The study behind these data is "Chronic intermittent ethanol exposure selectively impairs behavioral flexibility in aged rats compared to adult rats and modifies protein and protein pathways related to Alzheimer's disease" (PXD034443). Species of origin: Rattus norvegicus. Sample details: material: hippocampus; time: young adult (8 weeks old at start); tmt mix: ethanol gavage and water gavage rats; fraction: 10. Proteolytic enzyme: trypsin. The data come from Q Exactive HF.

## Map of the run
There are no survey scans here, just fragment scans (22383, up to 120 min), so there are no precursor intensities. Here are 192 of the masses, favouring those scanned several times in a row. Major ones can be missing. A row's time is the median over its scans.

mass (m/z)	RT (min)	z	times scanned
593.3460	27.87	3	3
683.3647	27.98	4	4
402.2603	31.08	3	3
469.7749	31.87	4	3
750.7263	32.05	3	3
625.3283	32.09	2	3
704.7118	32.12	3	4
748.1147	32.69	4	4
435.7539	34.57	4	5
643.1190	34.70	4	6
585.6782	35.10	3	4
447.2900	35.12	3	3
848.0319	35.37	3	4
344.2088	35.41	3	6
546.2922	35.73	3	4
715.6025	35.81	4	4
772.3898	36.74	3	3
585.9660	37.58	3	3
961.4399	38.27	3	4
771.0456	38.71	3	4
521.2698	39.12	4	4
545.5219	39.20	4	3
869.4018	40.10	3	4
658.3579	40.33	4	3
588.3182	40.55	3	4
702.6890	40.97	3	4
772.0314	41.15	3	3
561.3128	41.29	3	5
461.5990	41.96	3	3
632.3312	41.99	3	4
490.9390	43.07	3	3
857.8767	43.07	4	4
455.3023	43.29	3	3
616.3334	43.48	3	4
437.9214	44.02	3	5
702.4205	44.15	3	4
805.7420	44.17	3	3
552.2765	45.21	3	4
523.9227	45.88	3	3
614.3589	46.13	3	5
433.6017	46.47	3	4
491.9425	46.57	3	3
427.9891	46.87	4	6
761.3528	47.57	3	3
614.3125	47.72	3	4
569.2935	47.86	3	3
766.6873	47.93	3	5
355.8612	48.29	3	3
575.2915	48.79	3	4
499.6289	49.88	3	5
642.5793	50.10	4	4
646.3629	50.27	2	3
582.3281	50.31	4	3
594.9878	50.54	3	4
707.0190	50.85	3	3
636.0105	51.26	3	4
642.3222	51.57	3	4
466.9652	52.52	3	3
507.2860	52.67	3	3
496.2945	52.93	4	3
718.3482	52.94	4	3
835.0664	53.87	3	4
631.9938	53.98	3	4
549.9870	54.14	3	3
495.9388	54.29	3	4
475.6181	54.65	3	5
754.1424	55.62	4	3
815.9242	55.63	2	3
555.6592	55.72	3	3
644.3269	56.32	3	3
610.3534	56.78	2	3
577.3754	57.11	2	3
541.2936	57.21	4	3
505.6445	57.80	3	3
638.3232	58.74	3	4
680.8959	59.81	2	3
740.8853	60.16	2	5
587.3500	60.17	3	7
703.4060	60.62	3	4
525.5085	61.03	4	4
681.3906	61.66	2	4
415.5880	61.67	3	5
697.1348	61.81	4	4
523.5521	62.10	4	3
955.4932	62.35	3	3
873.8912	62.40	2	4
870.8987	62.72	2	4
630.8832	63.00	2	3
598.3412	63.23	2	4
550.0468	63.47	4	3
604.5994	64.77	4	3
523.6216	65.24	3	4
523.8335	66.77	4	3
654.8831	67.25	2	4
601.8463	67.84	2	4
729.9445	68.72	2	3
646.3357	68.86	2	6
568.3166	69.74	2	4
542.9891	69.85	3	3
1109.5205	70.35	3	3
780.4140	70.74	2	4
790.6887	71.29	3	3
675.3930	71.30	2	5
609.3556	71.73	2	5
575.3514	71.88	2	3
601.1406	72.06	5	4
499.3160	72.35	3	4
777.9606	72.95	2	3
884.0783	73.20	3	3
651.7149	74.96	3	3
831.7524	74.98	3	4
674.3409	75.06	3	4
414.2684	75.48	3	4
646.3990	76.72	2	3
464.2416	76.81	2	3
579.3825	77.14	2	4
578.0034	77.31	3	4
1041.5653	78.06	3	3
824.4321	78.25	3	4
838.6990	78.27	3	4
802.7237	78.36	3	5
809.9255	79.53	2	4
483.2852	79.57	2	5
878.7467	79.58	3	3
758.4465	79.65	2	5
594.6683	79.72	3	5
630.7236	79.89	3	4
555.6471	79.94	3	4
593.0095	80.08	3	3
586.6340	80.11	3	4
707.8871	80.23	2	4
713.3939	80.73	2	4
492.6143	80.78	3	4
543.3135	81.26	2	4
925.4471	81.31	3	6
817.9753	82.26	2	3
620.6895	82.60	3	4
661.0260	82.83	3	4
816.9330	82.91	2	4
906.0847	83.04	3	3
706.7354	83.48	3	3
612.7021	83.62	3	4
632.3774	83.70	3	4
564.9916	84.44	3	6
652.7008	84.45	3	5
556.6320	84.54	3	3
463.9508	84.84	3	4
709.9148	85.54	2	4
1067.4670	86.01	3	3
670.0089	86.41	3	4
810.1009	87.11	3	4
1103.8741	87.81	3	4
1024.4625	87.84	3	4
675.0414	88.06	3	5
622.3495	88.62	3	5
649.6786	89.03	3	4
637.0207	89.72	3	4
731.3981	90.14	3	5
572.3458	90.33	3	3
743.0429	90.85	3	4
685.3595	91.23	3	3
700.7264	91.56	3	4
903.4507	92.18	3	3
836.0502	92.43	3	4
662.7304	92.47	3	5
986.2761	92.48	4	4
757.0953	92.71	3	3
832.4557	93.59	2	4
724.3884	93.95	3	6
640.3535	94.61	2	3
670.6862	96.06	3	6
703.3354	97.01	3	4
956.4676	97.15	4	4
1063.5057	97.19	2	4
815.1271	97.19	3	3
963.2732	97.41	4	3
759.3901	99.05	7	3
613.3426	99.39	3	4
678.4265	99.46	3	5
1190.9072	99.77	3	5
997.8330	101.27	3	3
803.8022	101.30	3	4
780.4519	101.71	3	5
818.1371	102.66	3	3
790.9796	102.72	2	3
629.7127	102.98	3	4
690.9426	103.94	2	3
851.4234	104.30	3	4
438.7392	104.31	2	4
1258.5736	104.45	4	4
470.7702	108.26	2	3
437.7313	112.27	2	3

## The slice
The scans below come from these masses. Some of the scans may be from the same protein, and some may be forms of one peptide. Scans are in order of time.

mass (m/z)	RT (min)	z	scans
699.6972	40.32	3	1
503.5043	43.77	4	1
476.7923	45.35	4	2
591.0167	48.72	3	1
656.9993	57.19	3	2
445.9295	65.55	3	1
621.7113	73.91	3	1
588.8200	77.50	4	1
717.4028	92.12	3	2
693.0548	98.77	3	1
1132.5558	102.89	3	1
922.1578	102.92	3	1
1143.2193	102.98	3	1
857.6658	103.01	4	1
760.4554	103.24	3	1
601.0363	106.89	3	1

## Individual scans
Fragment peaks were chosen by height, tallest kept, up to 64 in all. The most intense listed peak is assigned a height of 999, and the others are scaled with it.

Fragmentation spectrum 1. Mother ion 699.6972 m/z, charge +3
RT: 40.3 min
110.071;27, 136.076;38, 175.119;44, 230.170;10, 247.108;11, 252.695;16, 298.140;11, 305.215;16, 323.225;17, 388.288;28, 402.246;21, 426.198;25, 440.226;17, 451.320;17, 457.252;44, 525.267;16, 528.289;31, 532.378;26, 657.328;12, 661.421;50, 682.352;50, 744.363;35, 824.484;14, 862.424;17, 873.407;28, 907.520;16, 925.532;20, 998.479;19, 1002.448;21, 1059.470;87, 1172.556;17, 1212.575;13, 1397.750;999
Best match: K(tmtpro)VEYTLGEESEAPGQR - medium; or (tmtpro)-KVEYTLGEESEAPGQR - very low
Localization is not certain.
From: Eukaryotic translation initiation factor 4 gamma 1 (Eif4g1, D3ZU13)
Peak annotations for the leading candidate: y10 at 1059.470; b3 at 661.421; y4 at 457.252; y1 at 175.119; imm. Y at 136.076; y7 at 744.363; y5 at 528.289; y8 at 873.407; b2 at 532.378; y9 at 1002.448; b5 at 925.532; y11 at 1172.556; y4-NH3 at 440.226; whole tag at 305.215; b5-H2O at 907.520; b4 at 824.484; y6 at 657.328; internal EAP at 298.140

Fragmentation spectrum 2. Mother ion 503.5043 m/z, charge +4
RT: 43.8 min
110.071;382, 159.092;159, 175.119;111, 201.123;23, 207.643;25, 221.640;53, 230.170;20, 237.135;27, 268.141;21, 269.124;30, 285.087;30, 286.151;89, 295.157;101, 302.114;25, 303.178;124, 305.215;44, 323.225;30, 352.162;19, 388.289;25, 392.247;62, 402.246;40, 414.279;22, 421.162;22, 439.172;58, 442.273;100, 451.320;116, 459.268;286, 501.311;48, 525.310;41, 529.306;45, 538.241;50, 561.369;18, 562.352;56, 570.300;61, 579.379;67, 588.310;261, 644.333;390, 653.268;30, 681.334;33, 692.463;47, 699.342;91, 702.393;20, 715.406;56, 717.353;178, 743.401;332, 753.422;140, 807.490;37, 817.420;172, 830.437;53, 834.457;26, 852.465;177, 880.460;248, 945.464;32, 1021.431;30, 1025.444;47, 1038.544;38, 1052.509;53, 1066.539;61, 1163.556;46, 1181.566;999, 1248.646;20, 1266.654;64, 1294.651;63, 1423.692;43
Best match: (tmtpro)-SHDVHWDIEEGVQR - high
From: GPI-anchor transamidase component PIGS (Pigs, Q5XI31)
Peak annotations: b7 at 1181.566; b3 at 644.333; imm. H at 110.071; b4 at 743.401; y4 at 459.268; y5 at 588.310; b5 at 880.460; y6 at 717.353; a5 at 852.465; imm. W at 159.092; y2 at 303.178; y1 at 175.119; y6-H2O at 699.342; y2-NH3 at 286.151; a8 at 1266.654; b8 at 1294.651; b1 at 392.247; y5-H2O at 570.300; b6 at 1066.539; internal HWD at 439.172; a4 at 715.406; y7 at 830.437; internal DVHW at 538.241; a2 at 501.311; b7-H2O at 1163.556; b2 at 529.306; whole tag at 305.215; b9 at 1423.692; y3 at 402.246; a6 at 1038.544; y8 at 945.464; internal VH at 237.135; internal WD at 302.114; internal HDV at 352.162

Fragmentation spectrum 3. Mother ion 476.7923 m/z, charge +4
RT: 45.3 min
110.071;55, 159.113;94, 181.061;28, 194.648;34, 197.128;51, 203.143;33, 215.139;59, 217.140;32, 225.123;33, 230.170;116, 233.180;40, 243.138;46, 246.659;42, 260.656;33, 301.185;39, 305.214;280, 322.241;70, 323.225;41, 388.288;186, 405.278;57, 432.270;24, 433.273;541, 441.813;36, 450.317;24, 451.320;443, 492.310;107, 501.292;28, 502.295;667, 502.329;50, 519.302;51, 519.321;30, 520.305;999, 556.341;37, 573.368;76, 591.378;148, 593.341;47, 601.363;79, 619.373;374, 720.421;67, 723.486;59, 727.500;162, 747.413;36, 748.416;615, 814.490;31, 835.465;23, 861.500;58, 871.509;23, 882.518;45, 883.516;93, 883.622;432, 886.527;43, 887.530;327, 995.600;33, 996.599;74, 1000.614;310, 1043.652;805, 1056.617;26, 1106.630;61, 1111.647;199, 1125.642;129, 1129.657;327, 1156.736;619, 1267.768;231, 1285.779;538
Best match: (tmtpro)-QSVELC(cam)K(tmtpro)K(tmtpro) - high
From: Clathrin heavy chain 1 (Cltc, P11442)
Peak annotations: b2 at 520.305; y3 at 1043.652; b2-H2O at 502.295; y4 at 1156.736; b4 at 748.416; b1 at 433.273; y5 at 1285.779; y1 at 451.320; y2 at 883.622; b3 at 619.373; whole tag at 305.214; y5-H2O at 1267.768; a3 at 591.378; a2 at 492.310; b3-H2O at 601.363; a4 at 720.421; b5 at 861.500; a1 at 405.278; internal C(cam)K(tmtpro) at 593.341; internal ELC(cam)K(tmtpro) at 835.465

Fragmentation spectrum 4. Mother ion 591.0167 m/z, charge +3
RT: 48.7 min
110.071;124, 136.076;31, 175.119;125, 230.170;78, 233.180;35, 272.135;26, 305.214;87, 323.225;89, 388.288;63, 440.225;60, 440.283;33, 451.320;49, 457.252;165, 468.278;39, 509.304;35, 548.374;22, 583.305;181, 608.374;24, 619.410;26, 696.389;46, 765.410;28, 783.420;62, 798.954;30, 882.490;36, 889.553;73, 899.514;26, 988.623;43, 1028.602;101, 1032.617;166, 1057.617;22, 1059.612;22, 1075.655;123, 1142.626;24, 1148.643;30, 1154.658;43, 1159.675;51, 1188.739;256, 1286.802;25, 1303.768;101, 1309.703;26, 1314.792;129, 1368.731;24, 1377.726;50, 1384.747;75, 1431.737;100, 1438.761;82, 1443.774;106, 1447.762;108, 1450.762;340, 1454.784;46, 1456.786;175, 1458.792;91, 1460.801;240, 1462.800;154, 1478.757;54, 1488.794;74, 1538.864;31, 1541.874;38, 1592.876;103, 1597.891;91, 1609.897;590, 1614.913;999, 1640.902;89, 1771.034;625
Best match: (tmtpro)-YDISVK(tmtpro)PANR - high
From: G-protein coupled receptor 22 (Gpr22, D4A3U0)
Peak annotations: p at 1771.034; y8 at 1188.739; b2 at 583.305; y4 at 457.252; b6 at 1314.792; y1 at 175.119; y7 at 1075.655; y9 at 1303.768; whole tag at 305.214; y5 at 889.553; b4 at 783.420; y4-NH3 at 440.225; b3 at 696.389; y6 at 988.623; b1 at 468.278; b5 at 882.490; a1 at 440.283; imm. Y at 136.076; b4-H2O at 765.410; internal SVK(tmtpro) at 619.410; y2-NH3 at 272.135; a6 at 1286.802

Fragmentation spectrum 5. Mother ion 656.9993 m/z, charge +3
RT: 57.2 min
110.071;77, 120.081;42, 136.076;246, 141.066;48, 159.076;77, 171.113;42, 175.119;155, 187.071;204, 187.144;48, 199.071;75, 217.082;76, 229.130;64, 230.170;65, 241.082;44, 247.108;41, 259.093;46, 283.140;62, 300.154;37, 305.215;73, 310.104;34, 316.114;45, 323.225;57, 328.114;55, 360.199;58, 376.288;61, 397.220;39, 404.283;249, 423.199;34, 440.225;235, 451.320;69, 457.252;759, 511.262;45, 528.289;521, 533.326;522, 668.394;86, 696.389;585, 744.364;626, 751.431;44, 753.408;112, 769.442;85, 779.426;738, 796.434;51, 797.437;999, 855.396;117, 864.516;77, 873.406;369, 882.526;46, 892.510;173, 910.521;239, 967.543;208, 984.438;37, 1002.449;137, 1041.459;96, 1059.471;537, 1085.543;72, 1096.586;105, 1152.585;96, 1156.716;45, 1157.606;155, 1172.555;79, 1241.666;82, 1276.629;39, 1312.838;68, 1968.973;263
Best match: (tmtpro)-VEYTLGEESEAPGQR - high
From: Eukaryotic translation initiation factor 4 gamma 1 (Eif4g1, D3ZU13)
Peak annotations: b4 at 797.437; y4 at 457.252; b4-H2O at 779.426; y7 at 744.364; b3 at 696.389; y10 at 1059.471; b2 at 533.326; y5 at 528.289; y8 at 873.406; p at 1968.973; b1 at 404.283; imm. Y at 136.076; b5 at 910.521; y4-NH3 at 440.225; b6 at 967.543; internal GE at 187.071; b5-H2O at 892.510; y1 at 175.119; y9 at 1002.449; y8-H2O at 855.396; b7 at 1096.586; y10-H2O at 1041.459; a3 at 668.394; a4 at 769.442; y11 at 1172.555; internal GE-CO at 159.076; internal ES at 217.082; internal ES-H2O at 199.071; whole tag at 305.215; y4++ at 229.130; internal PGQ at 283.140; a1 at 376.288; y3 at 360.199; a5 at 882.526; internal EE at 259.093; y5-NH3 at 511.262; internal GEE at 316.114; internal EE-H2O at 241.082; internal LG at 171.113; y9-H2O at 984.438; internal LGE at 300.154

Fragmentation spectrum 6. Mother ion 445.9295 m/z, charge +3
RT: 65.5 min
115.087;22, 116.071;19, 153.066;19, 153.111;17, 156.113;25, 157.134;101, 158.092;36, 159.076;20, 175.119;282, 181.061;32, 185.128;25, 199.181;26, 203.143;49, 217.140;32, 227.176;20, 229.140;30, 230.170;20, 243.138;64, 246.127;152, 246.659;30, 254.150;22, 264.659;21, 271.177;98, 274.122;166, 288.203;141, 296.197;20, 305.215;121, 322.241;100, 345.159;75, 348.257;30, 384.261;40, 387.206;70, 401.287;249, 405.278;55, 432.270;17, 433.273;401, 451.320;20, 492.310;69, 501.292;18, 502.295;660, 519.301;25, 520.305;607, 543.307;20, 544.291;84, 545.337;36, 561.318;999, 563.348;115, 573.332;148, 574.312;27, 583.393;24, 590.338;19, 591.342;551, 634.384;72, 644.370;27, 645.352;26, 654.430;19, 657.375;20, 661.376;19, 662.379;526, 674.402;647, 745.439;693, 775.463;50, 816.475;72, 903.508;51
Best match: (tmtpro)-QSAALC(cam)LLR - high
From: AP-2 complex subunit alpha (Ap2a1, A0A8I6A4J2)
Peak annotations: y4 at 561.318; y6 at 745.439; b2-H2O at 502.295; y5 at 674.402; b2 at 520.305; b3 at 591.342; b4 at 662.379; b1 at 433.273; y1 at 175.119; y3 at 401.287; internal LC(cam) at 274.122; internal LC(cam)-CO at 246.127; b3-H2O at 573.332; y2 at 288.203; whole tag at 305.215; a3 at 563.348; internal AL-CO at 157.134; y2-NH3 at 271.177; y4-NH3 at 544.291; internal ALC(cam) at 345.159; y7 at 816.475; a4 at 634.384; internal LC(cam)L at 387.206; a2 at 492.310; a1 at 405.278; y8 at 903.508; b5 at 775.463; y3-NH3 at 384.261; y1-NH3 at 158.092; b3-NH3 at 574.312; b4-H2O at 644.370; internal LL-CO at 199.181; b4-NH3 at 645.352; internal AL at 185.128; internal SA at 159.076; y5-NH3 at 657.375; y4-H2O at 543.307; internal LL at 227.176

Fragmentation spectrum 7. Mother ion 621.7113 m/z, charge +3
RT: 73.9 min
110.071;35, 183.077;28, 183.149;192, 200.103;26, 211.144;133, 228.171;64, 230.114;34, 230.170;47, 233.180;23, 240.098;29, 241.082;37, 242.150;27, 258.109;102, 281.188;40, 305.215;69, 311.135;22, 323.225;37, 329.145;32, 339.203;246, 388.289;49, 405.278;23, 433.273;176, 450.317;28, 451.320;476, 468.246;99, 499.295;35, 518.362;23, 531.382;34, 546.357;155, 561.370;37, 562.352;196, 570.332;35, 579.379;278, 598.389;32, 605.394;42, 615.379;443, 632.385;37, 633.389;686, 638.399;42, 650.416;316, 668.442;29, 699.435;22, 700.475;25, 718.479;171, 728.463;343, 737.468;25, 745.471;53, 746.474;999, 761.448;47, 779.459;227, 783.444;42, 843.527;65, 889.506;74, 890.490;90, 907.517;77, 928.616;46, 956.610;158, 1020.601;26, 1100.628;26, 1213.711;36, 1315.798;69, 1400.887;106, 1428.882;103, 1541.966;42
Best match: (tmtpro)-QLSLPLQEAQK(tmtpro) - high
From: AP-2 complex subunit alpha (Ap2a1, A0A8I6A4J2)
Peak annotations: b4 at 746.474; b3 at 633.389; y1 at 451.320; b3-H2O at 615.379; b4-H2O at 728.463; y3 at 650.416; y2 at 579.379; internal PLQ at 339.203; y4 at 779.459; y2-NH3 at 562.352; internal LP-CO at 183.149; b1 at 433.273; a4 at 718.479; b6 at 956.610; b2 at 546.357; internal LP at 211.144; internal QE at 258.109; internal PLQE at 468.246; y5-NH3 at 890.490; y5 at 907.517; y5-H2O at 889.506; whole tag at 305.215; b5 at 843.527; y4-H2O at 761.448; a6 at 928.616; a3 at 605.394; y2-H2O at 561.370; b8 at 1213.711; internal QE-CO at 230.114; internal QEA at 329.145; internal QE-H2O at 240.098; internal LQ at 242.150; y7-NH3 at 1100.628; internal AQ at 200.103; y6 at 1020.601; a1 at 405.278; a2 at 518.362; internal QEA-H2O at 311.135

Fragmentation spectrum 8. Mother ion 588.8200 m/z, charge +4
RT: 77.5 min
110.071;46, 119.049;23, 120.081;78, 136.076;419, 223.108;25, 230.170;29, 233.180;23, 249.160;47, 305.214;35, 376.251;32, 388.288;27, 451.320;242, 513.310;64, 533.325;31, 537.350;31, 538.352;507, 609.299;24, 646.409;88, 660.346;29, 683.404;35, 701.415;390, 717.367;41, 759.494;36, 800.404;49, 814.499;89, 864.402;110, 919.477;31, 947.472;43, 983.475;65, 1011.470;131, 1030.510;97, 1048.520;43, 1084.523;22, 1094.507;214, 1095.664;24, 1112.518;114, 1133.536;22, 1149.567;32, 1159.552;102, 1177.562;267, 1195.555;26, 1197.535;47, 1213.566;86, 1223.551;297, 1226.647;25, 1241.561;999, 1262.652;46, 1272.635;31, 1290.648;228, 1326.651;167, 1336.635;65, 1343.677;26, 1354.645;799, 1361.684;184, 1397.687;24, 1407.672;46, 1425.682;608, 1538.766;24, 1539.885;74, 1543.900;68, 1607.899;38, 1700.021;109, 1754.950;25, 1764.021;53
Best match: (tmtpro)-AHM(ox)GM(ox)FTELAILYSK(tmtpro) - high
From: Clathrin heavy chain 1 (Cltc, P11442)
Peak annotations: b8 at 1241.561; b9 at 1354.645; b10 at 1425.682; y2 at 538.352; imm. Y at 136.076; y3 at 701.415; b8-H2O at 1223.551; b8-CH4SO at 1177.562; y1 at 451.320; b9-CH4SO at 1290.648; b7-H2O at 1094.507; b10-CH4SO at 1361.684; a9 at 1326.651; b6 at 1011.470; b7 at 1112.518; b5 at 864.402; y4 at 814.499; a8 at 1213.566; imm. F at 120.081; a6 at 983.475; b9-H2O at 1336.635; b2 at 513.310; b5-CH4SO at 800.404; imm. H at 110.071; b10-H2O at 1407.672; b7-CH4SO at 1048.520; b6-CH4SO at 947.472; b4 at 717.367; y3-H2O at 683.404; whole tag at 305.214; b1 at 376.251; b3 at 660.346; b11 at 1538.766; a10 at 1397.687; a7 at 1084.523

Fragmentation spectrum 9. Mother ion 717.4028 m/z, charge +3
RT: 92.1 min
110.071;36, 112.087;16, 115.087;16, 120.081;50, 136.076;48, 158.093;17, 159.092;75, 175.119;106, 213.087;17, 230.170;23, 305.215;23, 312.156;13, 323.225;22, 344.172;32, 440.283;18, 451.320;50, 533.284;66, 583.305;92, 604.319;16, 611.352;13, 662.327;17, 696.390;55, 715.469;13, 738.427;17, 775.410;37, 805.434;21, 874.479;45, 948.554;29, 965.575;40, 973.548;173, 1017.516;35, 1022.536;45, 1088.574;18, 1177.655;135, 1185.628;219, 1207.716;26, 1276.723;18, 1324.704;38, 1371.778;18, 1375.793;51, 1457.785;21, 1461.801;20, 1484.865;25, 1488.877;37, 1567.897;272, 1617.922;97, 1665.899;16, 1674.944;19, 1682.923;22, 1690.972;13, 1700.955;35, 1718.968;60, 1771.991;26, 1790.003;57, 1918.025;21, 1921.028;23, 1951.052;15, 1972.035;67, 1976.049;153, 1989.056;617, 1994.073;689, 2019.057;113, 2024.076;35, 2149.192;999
Best match: (tmtpro)-YDLLRPDVVLETAWR - high
From: Clathrin heavy chain 1 (Cltc, P11442)
Peak annotations: y13 at 1567.897; y10 at 1185.628; y8 at 973.548; b7 at 1177.655; y1 at 175.119; b11 at 1617.922; b2 at 583.305; imm. W at 159.092; y4 at 533.284; b12 at 1718.968; b13 at 1790.003; b3 at 696.390; b9 at 1375.793; imm. Y at 136.076; y7 at 874.479; b5 at 965.575; y11-NH3 at 1324.704; b10 at 1488.877; y6 at 775.410; b12-H2O at 1700.955; y2-NH3 at 344.172; b5-NH3 at 948.554; b13-H2O at 1771.991; whole tag at 305.215; y14 at 1682.923; b8 at 1276.723; y9 at 1088.574; a1 at 440.283; internal PD at 213.087; y1-NH3 at 158.093; y5 at 662.327; imm. R-NH3 at 112.087; y14-NH3 at 1665.899; internal PDV at 312.156; a12 at 1690.972

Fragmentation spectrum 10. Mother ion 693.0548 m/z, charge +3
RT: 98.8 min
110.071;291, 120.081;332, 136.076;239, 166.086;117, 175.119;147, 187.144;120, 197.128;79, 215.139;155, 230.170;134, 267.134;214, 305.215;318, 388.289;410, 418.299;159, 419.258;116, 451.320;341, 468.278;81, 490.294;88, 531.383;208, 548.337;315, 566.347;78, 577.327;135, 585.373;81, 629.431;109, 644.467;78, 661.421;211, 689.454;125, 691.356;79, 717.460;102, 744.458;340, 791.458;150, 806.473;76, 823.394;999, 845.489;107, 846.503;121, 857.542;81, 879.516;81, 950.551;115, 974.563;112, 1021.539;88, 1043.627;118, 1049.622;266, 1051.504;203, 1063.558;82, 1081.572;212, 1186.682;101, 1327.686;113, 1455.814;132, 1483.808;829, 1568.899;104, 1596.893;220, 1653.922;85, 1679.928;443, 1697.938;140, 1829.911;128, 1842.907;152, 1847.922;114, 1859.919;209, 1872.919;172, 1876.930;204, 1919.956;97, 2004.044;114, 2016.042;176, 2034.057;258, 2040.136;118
Best match: (tmtpro)-NASDMIDK(tmtpro)LTLTF - high
From: ATP synthase F(1) complex subunit gamma, mitochondrial (Atp5f1c, P35435)
Peak annotations: b5 at 823.394; b8 at 1483.808; b10-H2O at 1679.928; imm. F at 120.081; whole tag at 305.215; b9 at 1596.893; y2 at 267.134; internal IDK(tmtpro) at 661.421; b7 at 1051.504; b10 at 1697.938; b3 at 577.327; a8 at 1455.814; y1 at 166.086; b1 at 419.258; a9 at 1568.899; b2 at 490.294

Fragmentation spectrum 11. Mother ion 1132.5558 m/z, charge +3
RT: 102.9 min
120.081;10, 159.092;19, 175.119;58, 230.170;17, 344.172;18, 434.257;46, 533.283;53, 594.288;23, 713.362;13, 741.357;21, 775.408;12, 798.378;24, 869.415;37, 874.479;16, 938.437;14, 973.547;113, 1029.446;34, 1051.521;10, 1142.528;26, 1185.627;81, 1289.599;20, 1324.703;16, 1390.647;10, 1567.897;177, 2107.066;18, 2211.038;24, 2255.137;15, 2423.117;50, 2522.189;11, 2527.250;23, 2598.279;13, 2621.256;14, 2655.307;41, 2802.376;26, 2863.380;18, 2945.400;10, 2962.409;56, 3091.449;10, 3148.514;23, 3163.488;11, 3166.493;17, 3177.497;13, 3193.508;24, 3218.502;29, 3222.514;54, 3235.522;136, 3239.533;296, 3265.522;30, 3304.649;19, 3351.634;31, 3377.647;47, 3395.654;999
Against scan 9, this peptide measures about 1245.46 Da heavier. Recurring here: that scan's y1, y4, y6, y7, y8, y10 and y13. Moved by the same mass: scan 9's b5 to 2211.038 (b15 here), b7 to 2423.117 (b17 here), b8 to 2522.189 (b18 here), b9 to 2621.256 (b19 here), b11 to 2863.380 (b21 here).
Best match: (tmtpro)-EC(cam)FGAC(cam)LFTC(cam)YDLLRPDVVLETAWR - high
From: Clathrin heavy chain 1 (Cltc, P11442)
Peak annotations: p at 3395.654; y13 at 1567.897; y8 at 973.547; y10 at 1185.627; y1 at 175.119; y24 at 2962.409; y4 at 533.283; b17 at 2423.117; b1 at 434.257; y22 at 2655.307; b5 at 869.415; b6 at 1029.446; b7 at 1142.528; y23 at 2802.376; b15 at 2211.038; b4 at 798.378; b2 at 594.288; y20 at 2527.250; b3 at 741.357; b8 at 1289.599; imm. W at 159.092; b21 at 2863.380; y2-NH3 at 344.172; y17 at 2107.066; y7 at 874.479; y11-NH3 at 1324.703; b19 at 2621.256; y21 at 2598.279; a3 at 713.362; y6 at 775.408; b18 at 2522.189; b9 at 1390.647; imm. F at 120.081; y24-NH3 at 2945.400

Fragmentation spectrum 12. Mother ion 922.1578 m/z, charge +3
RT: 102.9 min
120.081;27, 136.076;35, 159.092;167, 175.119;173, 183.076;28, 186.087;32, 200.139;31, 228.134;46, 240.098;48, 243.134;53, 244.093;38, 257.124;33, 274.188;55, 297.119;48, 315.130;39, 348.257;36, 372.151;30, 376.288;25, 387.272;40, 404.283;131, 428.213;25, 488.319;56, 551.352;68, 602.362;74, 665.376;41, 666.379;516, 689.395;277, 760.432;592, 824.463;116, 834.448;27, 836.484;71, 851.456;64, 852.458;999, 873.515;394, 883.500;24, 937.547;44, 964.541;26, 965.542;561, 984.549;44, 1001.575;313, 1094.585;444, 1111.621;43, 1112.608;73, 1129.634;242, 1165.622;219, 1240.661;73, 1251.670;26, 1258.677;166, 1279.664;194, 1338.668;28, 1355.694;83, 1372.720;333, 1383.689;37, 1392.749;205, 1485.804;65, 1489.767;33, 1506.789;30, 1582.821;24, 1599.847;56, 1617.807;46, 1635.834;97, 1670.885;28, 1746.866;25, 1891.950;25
Best match: (tmtpro)-VFDWIEANLNEQQIASNTLVR - high
From: Eukaryotic translation initiation factor 4 gamma 1 (Eif4g1, D3ZU13)
Peak annotations: b4 at 852.458; y7 at 760.432; b5 at 965.542; b3 at 666.379; b6 at 1094.585; y8 at 873.515; y12 at 1372.720; y9 at 1001.575; y6 at 689.395; y10 at 1129.634; b7 at 1165.622; b9 at 1392.749; b8 at 1279.664; y1 at 175.119; imm. W at 159.092; y11 at 1258.677; b1 at 404.283; a4 at 824.463; b11 at 1635.834; y12-NH3 at 1355.694; y5 at 602.362; y10-NH3 at 1112.608; y11-H2O at 1240.661; b2 at 551.352; y13 at 1485.804; y14 at 1599.847; y4 at 488.319; y2 at 274.188; internal IE at 243.134; internal EAN-H2O at 297.119; internal NL at 228.134; y9-NH3 at 984.549; a5 at 937.547; y10-H2O at 1111.621; y3 at 387.272; internal EAN at 315.130; internal NE at 244.093; internal QQ at 257.124; b10-NH3 at 1489.767; internal AN at 186.087; internal NL-CO at 200.139; b10 at 1506.789; internal NEQ at 372.151; y15 at 1670.885; b4-H2O at 834.448; imm. F at 120.081; a8 at 1251.670; a1 at 376.288; b13 at 1891.950; b12-NH3 at 1746.866; internal IEAN at 428.213; y14-NH3 at 1582.821

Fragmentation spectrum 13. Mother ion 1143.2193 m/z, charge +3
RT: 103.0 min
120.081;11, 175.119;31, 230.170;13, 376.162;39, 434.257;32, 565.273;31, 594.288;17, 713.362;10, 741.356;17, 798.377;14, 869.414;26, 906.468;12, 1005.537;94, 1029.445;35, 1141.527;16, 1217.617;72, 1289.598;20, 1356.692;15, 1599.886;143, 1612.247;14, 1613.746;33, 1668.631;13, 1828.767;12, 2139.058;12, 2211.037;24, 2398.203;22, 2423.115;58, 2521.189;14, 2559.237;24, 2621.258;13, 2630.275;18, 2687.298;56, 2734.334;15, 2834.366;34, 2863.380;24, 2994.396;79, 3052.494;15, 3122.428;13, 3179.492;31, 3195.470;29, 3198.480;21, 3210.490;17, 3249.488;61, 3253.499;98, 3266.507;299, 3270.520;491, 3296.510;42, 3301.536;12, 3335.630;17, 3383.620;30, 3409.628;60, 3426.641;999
Against scan 11, the neutral mass is about 31.99 Da heavier. Shared peaks include scan 11's b5, b6, b8, b15, b17, b19, b21 and y1. Shifted by that mass: scan 11's y4 to 565.273, y7 to 906.468, y8 to 1005.537, y10 to 1217.617, y13 to 1599.886.
Best match: (tmtpro)-EC(cam)FGAC(cam)LFTC(cam)YDLLRPDVVLETAW(diox)R - fairly high
From: Clathrin heavy chain 1 (Cltc, P11442)
Peak annotations: y13 at 1599.886; y8 at 1005.537; y24 at 2994.396; y10 at 1217.617; b17 at 2423.115; y22 at 2687.298; y2-NH3 at 376.162; b6 at 1029.445; y23 at 2834.366; b1 at 434.257; y1 at 175.119; y4 at 565.273; b5 at 869.414; y20 at 2559.237; b21 at 2863.380; b15 at 2211.037; b8 at 1289.598; y21 at 2630.275; b2 at 594.288; b3 at 741.356; b20 at 2734.334; y11-NH3 at 1356.692; b4 at 798.377; b19 at 2621.258; y17 at 2139.058; y7 at 906.468; b12 at 1828.767; imm. F at 120.081; a3 at 713.362

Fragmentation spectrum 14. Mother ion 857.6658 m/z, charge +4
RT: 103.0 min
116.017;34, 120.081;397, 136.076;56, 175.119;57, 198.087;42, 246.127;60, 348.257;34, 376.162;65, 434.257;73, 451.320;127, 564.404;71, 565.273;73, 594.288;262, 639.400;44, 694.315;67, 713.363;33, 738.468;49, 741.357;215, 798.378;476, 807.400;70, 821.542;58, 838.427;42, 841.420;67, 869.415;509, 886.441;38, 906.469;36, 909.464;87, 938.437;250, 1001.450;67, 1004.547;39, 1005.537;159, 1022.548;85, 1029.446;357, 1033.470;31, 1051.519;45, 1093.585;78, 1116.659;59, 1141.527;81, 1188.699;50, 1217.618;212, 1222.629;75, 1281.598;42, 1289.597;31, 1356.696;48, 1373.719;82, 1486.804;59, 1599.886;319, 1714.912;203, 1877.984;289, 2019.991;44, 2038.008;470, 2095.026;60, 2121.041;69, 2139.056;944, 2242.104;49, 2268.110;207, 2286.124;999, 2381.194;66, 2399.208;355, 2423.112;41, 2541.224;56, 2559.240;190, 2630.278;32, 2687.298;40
Same neutral mass as scan 13, at another charge and at about the same time. Shared peaks include that scan's y7, y8, y10, y13, y17, y20, y21 and y22.
Best match: (tmtpro)-EC(cam)FGAC(cam)LFTC(cam)YDLLRPDVVLETAW(diox)R - fairly high
From: Clathrin heavy chain 1 (Cltc, P11442)
Peak annotations: y18 at 2286.124; y17 at 2139.056; b5 at 869.415; b4 at 798.378; y16 at 2038.008; imm. F at 120.081; b6 at 1029.446; y19 at 2399.208; y13 at 1599.886; y15 at 1877.984; b2 at 594.288; b3 at 741.357; y10 at 1217.618; y18-H2O at 2268.110; y14 at 1714.912; y20 at 2559.240; y8 at 1005.537; y11 at 1373.719; y4 at 565.273; b1 at 434.257; y6 at 807.400; y17-H2O at 2121.041; y5 at 694.315; a5 at 841.420; a6 at 1001.450; y19-H2O at 2381.194; y2-NH3 at 376.162; y12 at 1486.804; y1 at 175.119; y20-H2O at 2541.224; imm. Y at 136.076; y11-NH3 at 1356.696; y16-H2O at 2019.991; b17 at 2423.112; y22 at 2687.298; y7 at 906.469; a3 at 713.363; y21 at 2630.278; b8 at 1289.597

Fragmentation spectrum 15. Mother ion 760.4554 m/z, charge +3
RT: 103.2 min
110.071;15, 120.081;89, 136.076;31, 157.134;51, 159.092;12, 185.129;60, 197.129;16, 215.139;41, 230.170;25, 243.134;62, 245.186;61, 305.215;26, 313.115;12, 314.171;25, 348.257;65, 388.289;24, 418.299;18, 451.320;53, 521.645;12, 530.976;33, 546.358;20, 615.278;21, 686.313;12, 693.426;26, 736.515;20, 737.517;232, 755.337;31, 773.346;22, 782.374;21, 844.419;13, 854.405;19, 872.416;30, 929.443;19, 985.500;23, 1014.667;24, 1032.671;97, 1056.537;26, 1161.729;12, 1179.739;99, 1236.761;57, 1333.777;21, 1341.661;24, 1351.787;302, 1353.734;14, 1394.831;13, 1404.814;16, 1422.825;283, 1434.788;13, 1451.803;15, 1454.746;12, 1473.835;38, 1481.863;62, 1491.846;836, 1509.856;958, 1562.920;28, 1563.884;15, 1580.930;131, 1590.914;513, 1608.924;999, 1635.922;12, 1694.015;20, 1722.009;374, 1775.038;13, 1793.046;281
Best match: (tmtpro)-K(tmtpro)PPTFGDASVIALELL - high
From: ATP synthase F(1) complex subunit gamma, mitochondrial (Atp5f1c, P35435)
Peak annotations: b10 at 1608.924; b9 at 1509.856; b9-H2O at 1491.846; b10-H2O at 1590.914; b11 at 1722.009; b7 at 1351.787; b8 at 1422.825; b12 at 1793.046; b1 at 737.517; a10 at 1580.930; b5 at 1179.739; b4 at 1032.671; imm. F at 120.081; a9 at 1481.863; internal LE at 243.134; y2 at 245.186; internal IA at 185.129; b6 at 1236.761; internal IA-CO at 157.134; internal LE-CO at 215.139; whole tag at 305.215; internal ALE at 314.171; b4-H2O at 1014.667; internal PPTFGD at 615.278; b7-H2O at 1333.777; a11 at 1694.015; b8-H2O at 1404.814; b12-H2O at 1775.038; a8 at 1394.831; b5-H2O at 1161.729

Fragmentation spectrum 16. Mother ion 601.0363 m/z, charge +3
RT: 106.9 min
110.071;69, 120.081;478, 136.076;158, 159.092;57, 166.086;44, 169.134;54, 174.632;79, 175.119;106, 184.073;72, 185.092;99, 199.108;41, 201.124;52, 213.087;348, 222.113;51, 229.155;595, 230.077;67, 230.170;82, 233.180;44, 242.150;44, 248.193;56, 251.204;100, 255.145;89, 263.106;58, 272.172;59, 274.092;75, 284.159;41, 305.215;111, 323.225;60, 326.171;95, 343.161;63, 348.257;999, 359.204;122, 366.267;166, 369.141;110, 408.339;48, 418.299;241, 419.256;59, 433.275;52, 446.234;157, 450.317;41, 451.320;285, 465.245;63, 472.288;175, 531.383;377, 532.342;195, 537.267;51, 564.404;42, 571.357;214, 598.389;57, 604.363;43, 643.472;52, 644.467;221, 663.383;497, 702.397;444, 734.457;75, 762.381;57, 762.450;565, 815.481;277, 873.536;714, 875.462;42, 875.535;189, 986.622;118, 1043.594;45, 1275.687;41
Best match: (tmtpro)-LLLNDLLMVLSPR - high
From: Clathrin heavy chain 1 (Cltc, P11442)
Peak annotations: b5 at 873.536; y6 at 702.397; b2 at 531.383; y7 at 815.481; b1 at 418.299; b3 at 644.467; y5 at 571.357; y4 at 472.288; y3 at 359.204; b6 at 986.622; whole tag at 305.215; y1 at 175.119; y2-NH3 at 255.145; internal LND at 343.161; y2 at 272.172; y9 at 1043.594

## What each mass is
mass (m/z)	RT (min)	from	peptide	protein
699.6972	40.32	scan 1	K(tmtpro)VEYTLGEESEAPGQR (site uncertain)	Eif4g1
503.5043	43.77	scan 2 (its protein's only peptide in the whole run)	(tmtpro)-SHDVHWDIEEGVQR	Pigs (rests on one peptide)
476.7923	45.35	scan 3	(tmtpro)-QSVELC(cam)K(tmtpro)K(tmtpro)	Cltc
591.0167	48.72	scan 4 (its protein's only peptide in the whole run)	(tmtpro)-YDISVK(tmtpro)PANR	Gpr22 (rests on one peptide)
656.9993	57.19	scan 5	(tmtpro)-VEYTLGEESEAPGQR	Eif4g1
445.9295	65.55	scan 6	(tmtpro)-QSAALC(cam)LLR	Ap2a1
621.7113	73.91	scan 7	(tmtpro)-QLSLPLQEAQK(tmtpro)	Ap2a1
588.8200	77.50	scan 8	(tmtpro)-AHM(ox)GM(ox)FTELAILYSK(tmtpro)	Cltc
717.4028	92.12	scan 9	(tmtpro)-YDLLRPDVVLETAWR	Cltc
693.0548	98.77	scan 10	(tmtpro)-NASDMIDK(tmtpro)LTLTF	Atp5f1c
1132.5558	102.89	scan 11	(tmtpro)-EC(cam)FGAC(cam)LFTC(cam)YDLLRPDVVLETAWR	Cltc
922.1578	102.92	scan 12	(tmtpro)-VFDWIEANLNEQQIASNTLVR	Eif4g1
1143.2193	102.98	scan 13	(tmtpro)-EC(cam)FGAC(cam)LFTC(cam)YDLLRPDVVLETAW(diox)R	Cltc
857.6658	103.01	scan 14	(tmtpro)-EC(cam)FGAC(cam)LFTC(cam)YDLLRPDVVLETAW(diox)R	Cltc
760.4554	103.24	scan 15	(tmtpro)-K(tmtpro)PPTFGDASVIALELL	Atp5f1c
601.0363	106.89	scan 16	(tmtpro)-LLLNDLLMVLSPR	Cltc

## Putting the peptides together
- Scans 1, 5 and 12: 3 peptides of Eukaryotic translation initiation factor 4 gamma 1 (Eif4g1, D3ZU13). These scans cover residues 1420-1435 and 1459-1479 of its 1599 residues.
- Scans 3, 8, 9, 11, 13, 14 and 16: 5 peptides of Clathrin heavy chain 1 (Cltc, P11442). These scans cover residues 1312-1326, 1417-1429, 1523-1530 and 1564-1588 of its 1675 residues.
- Scans 6 and 7: 2 peptides of AP-2 complex subunit alpha (Ap2a1, A0A8I6A4J2). These scans cover residues 201-209 and 921-931 of its 1017 residues.
- Scans 10 and 15: 2 peptides of ATP synthase F(1) complex subunit gamma, mitochondrial (Atp5f1c, P35435). These scans cover residues 134-149 and 238-250 of its 273 residues.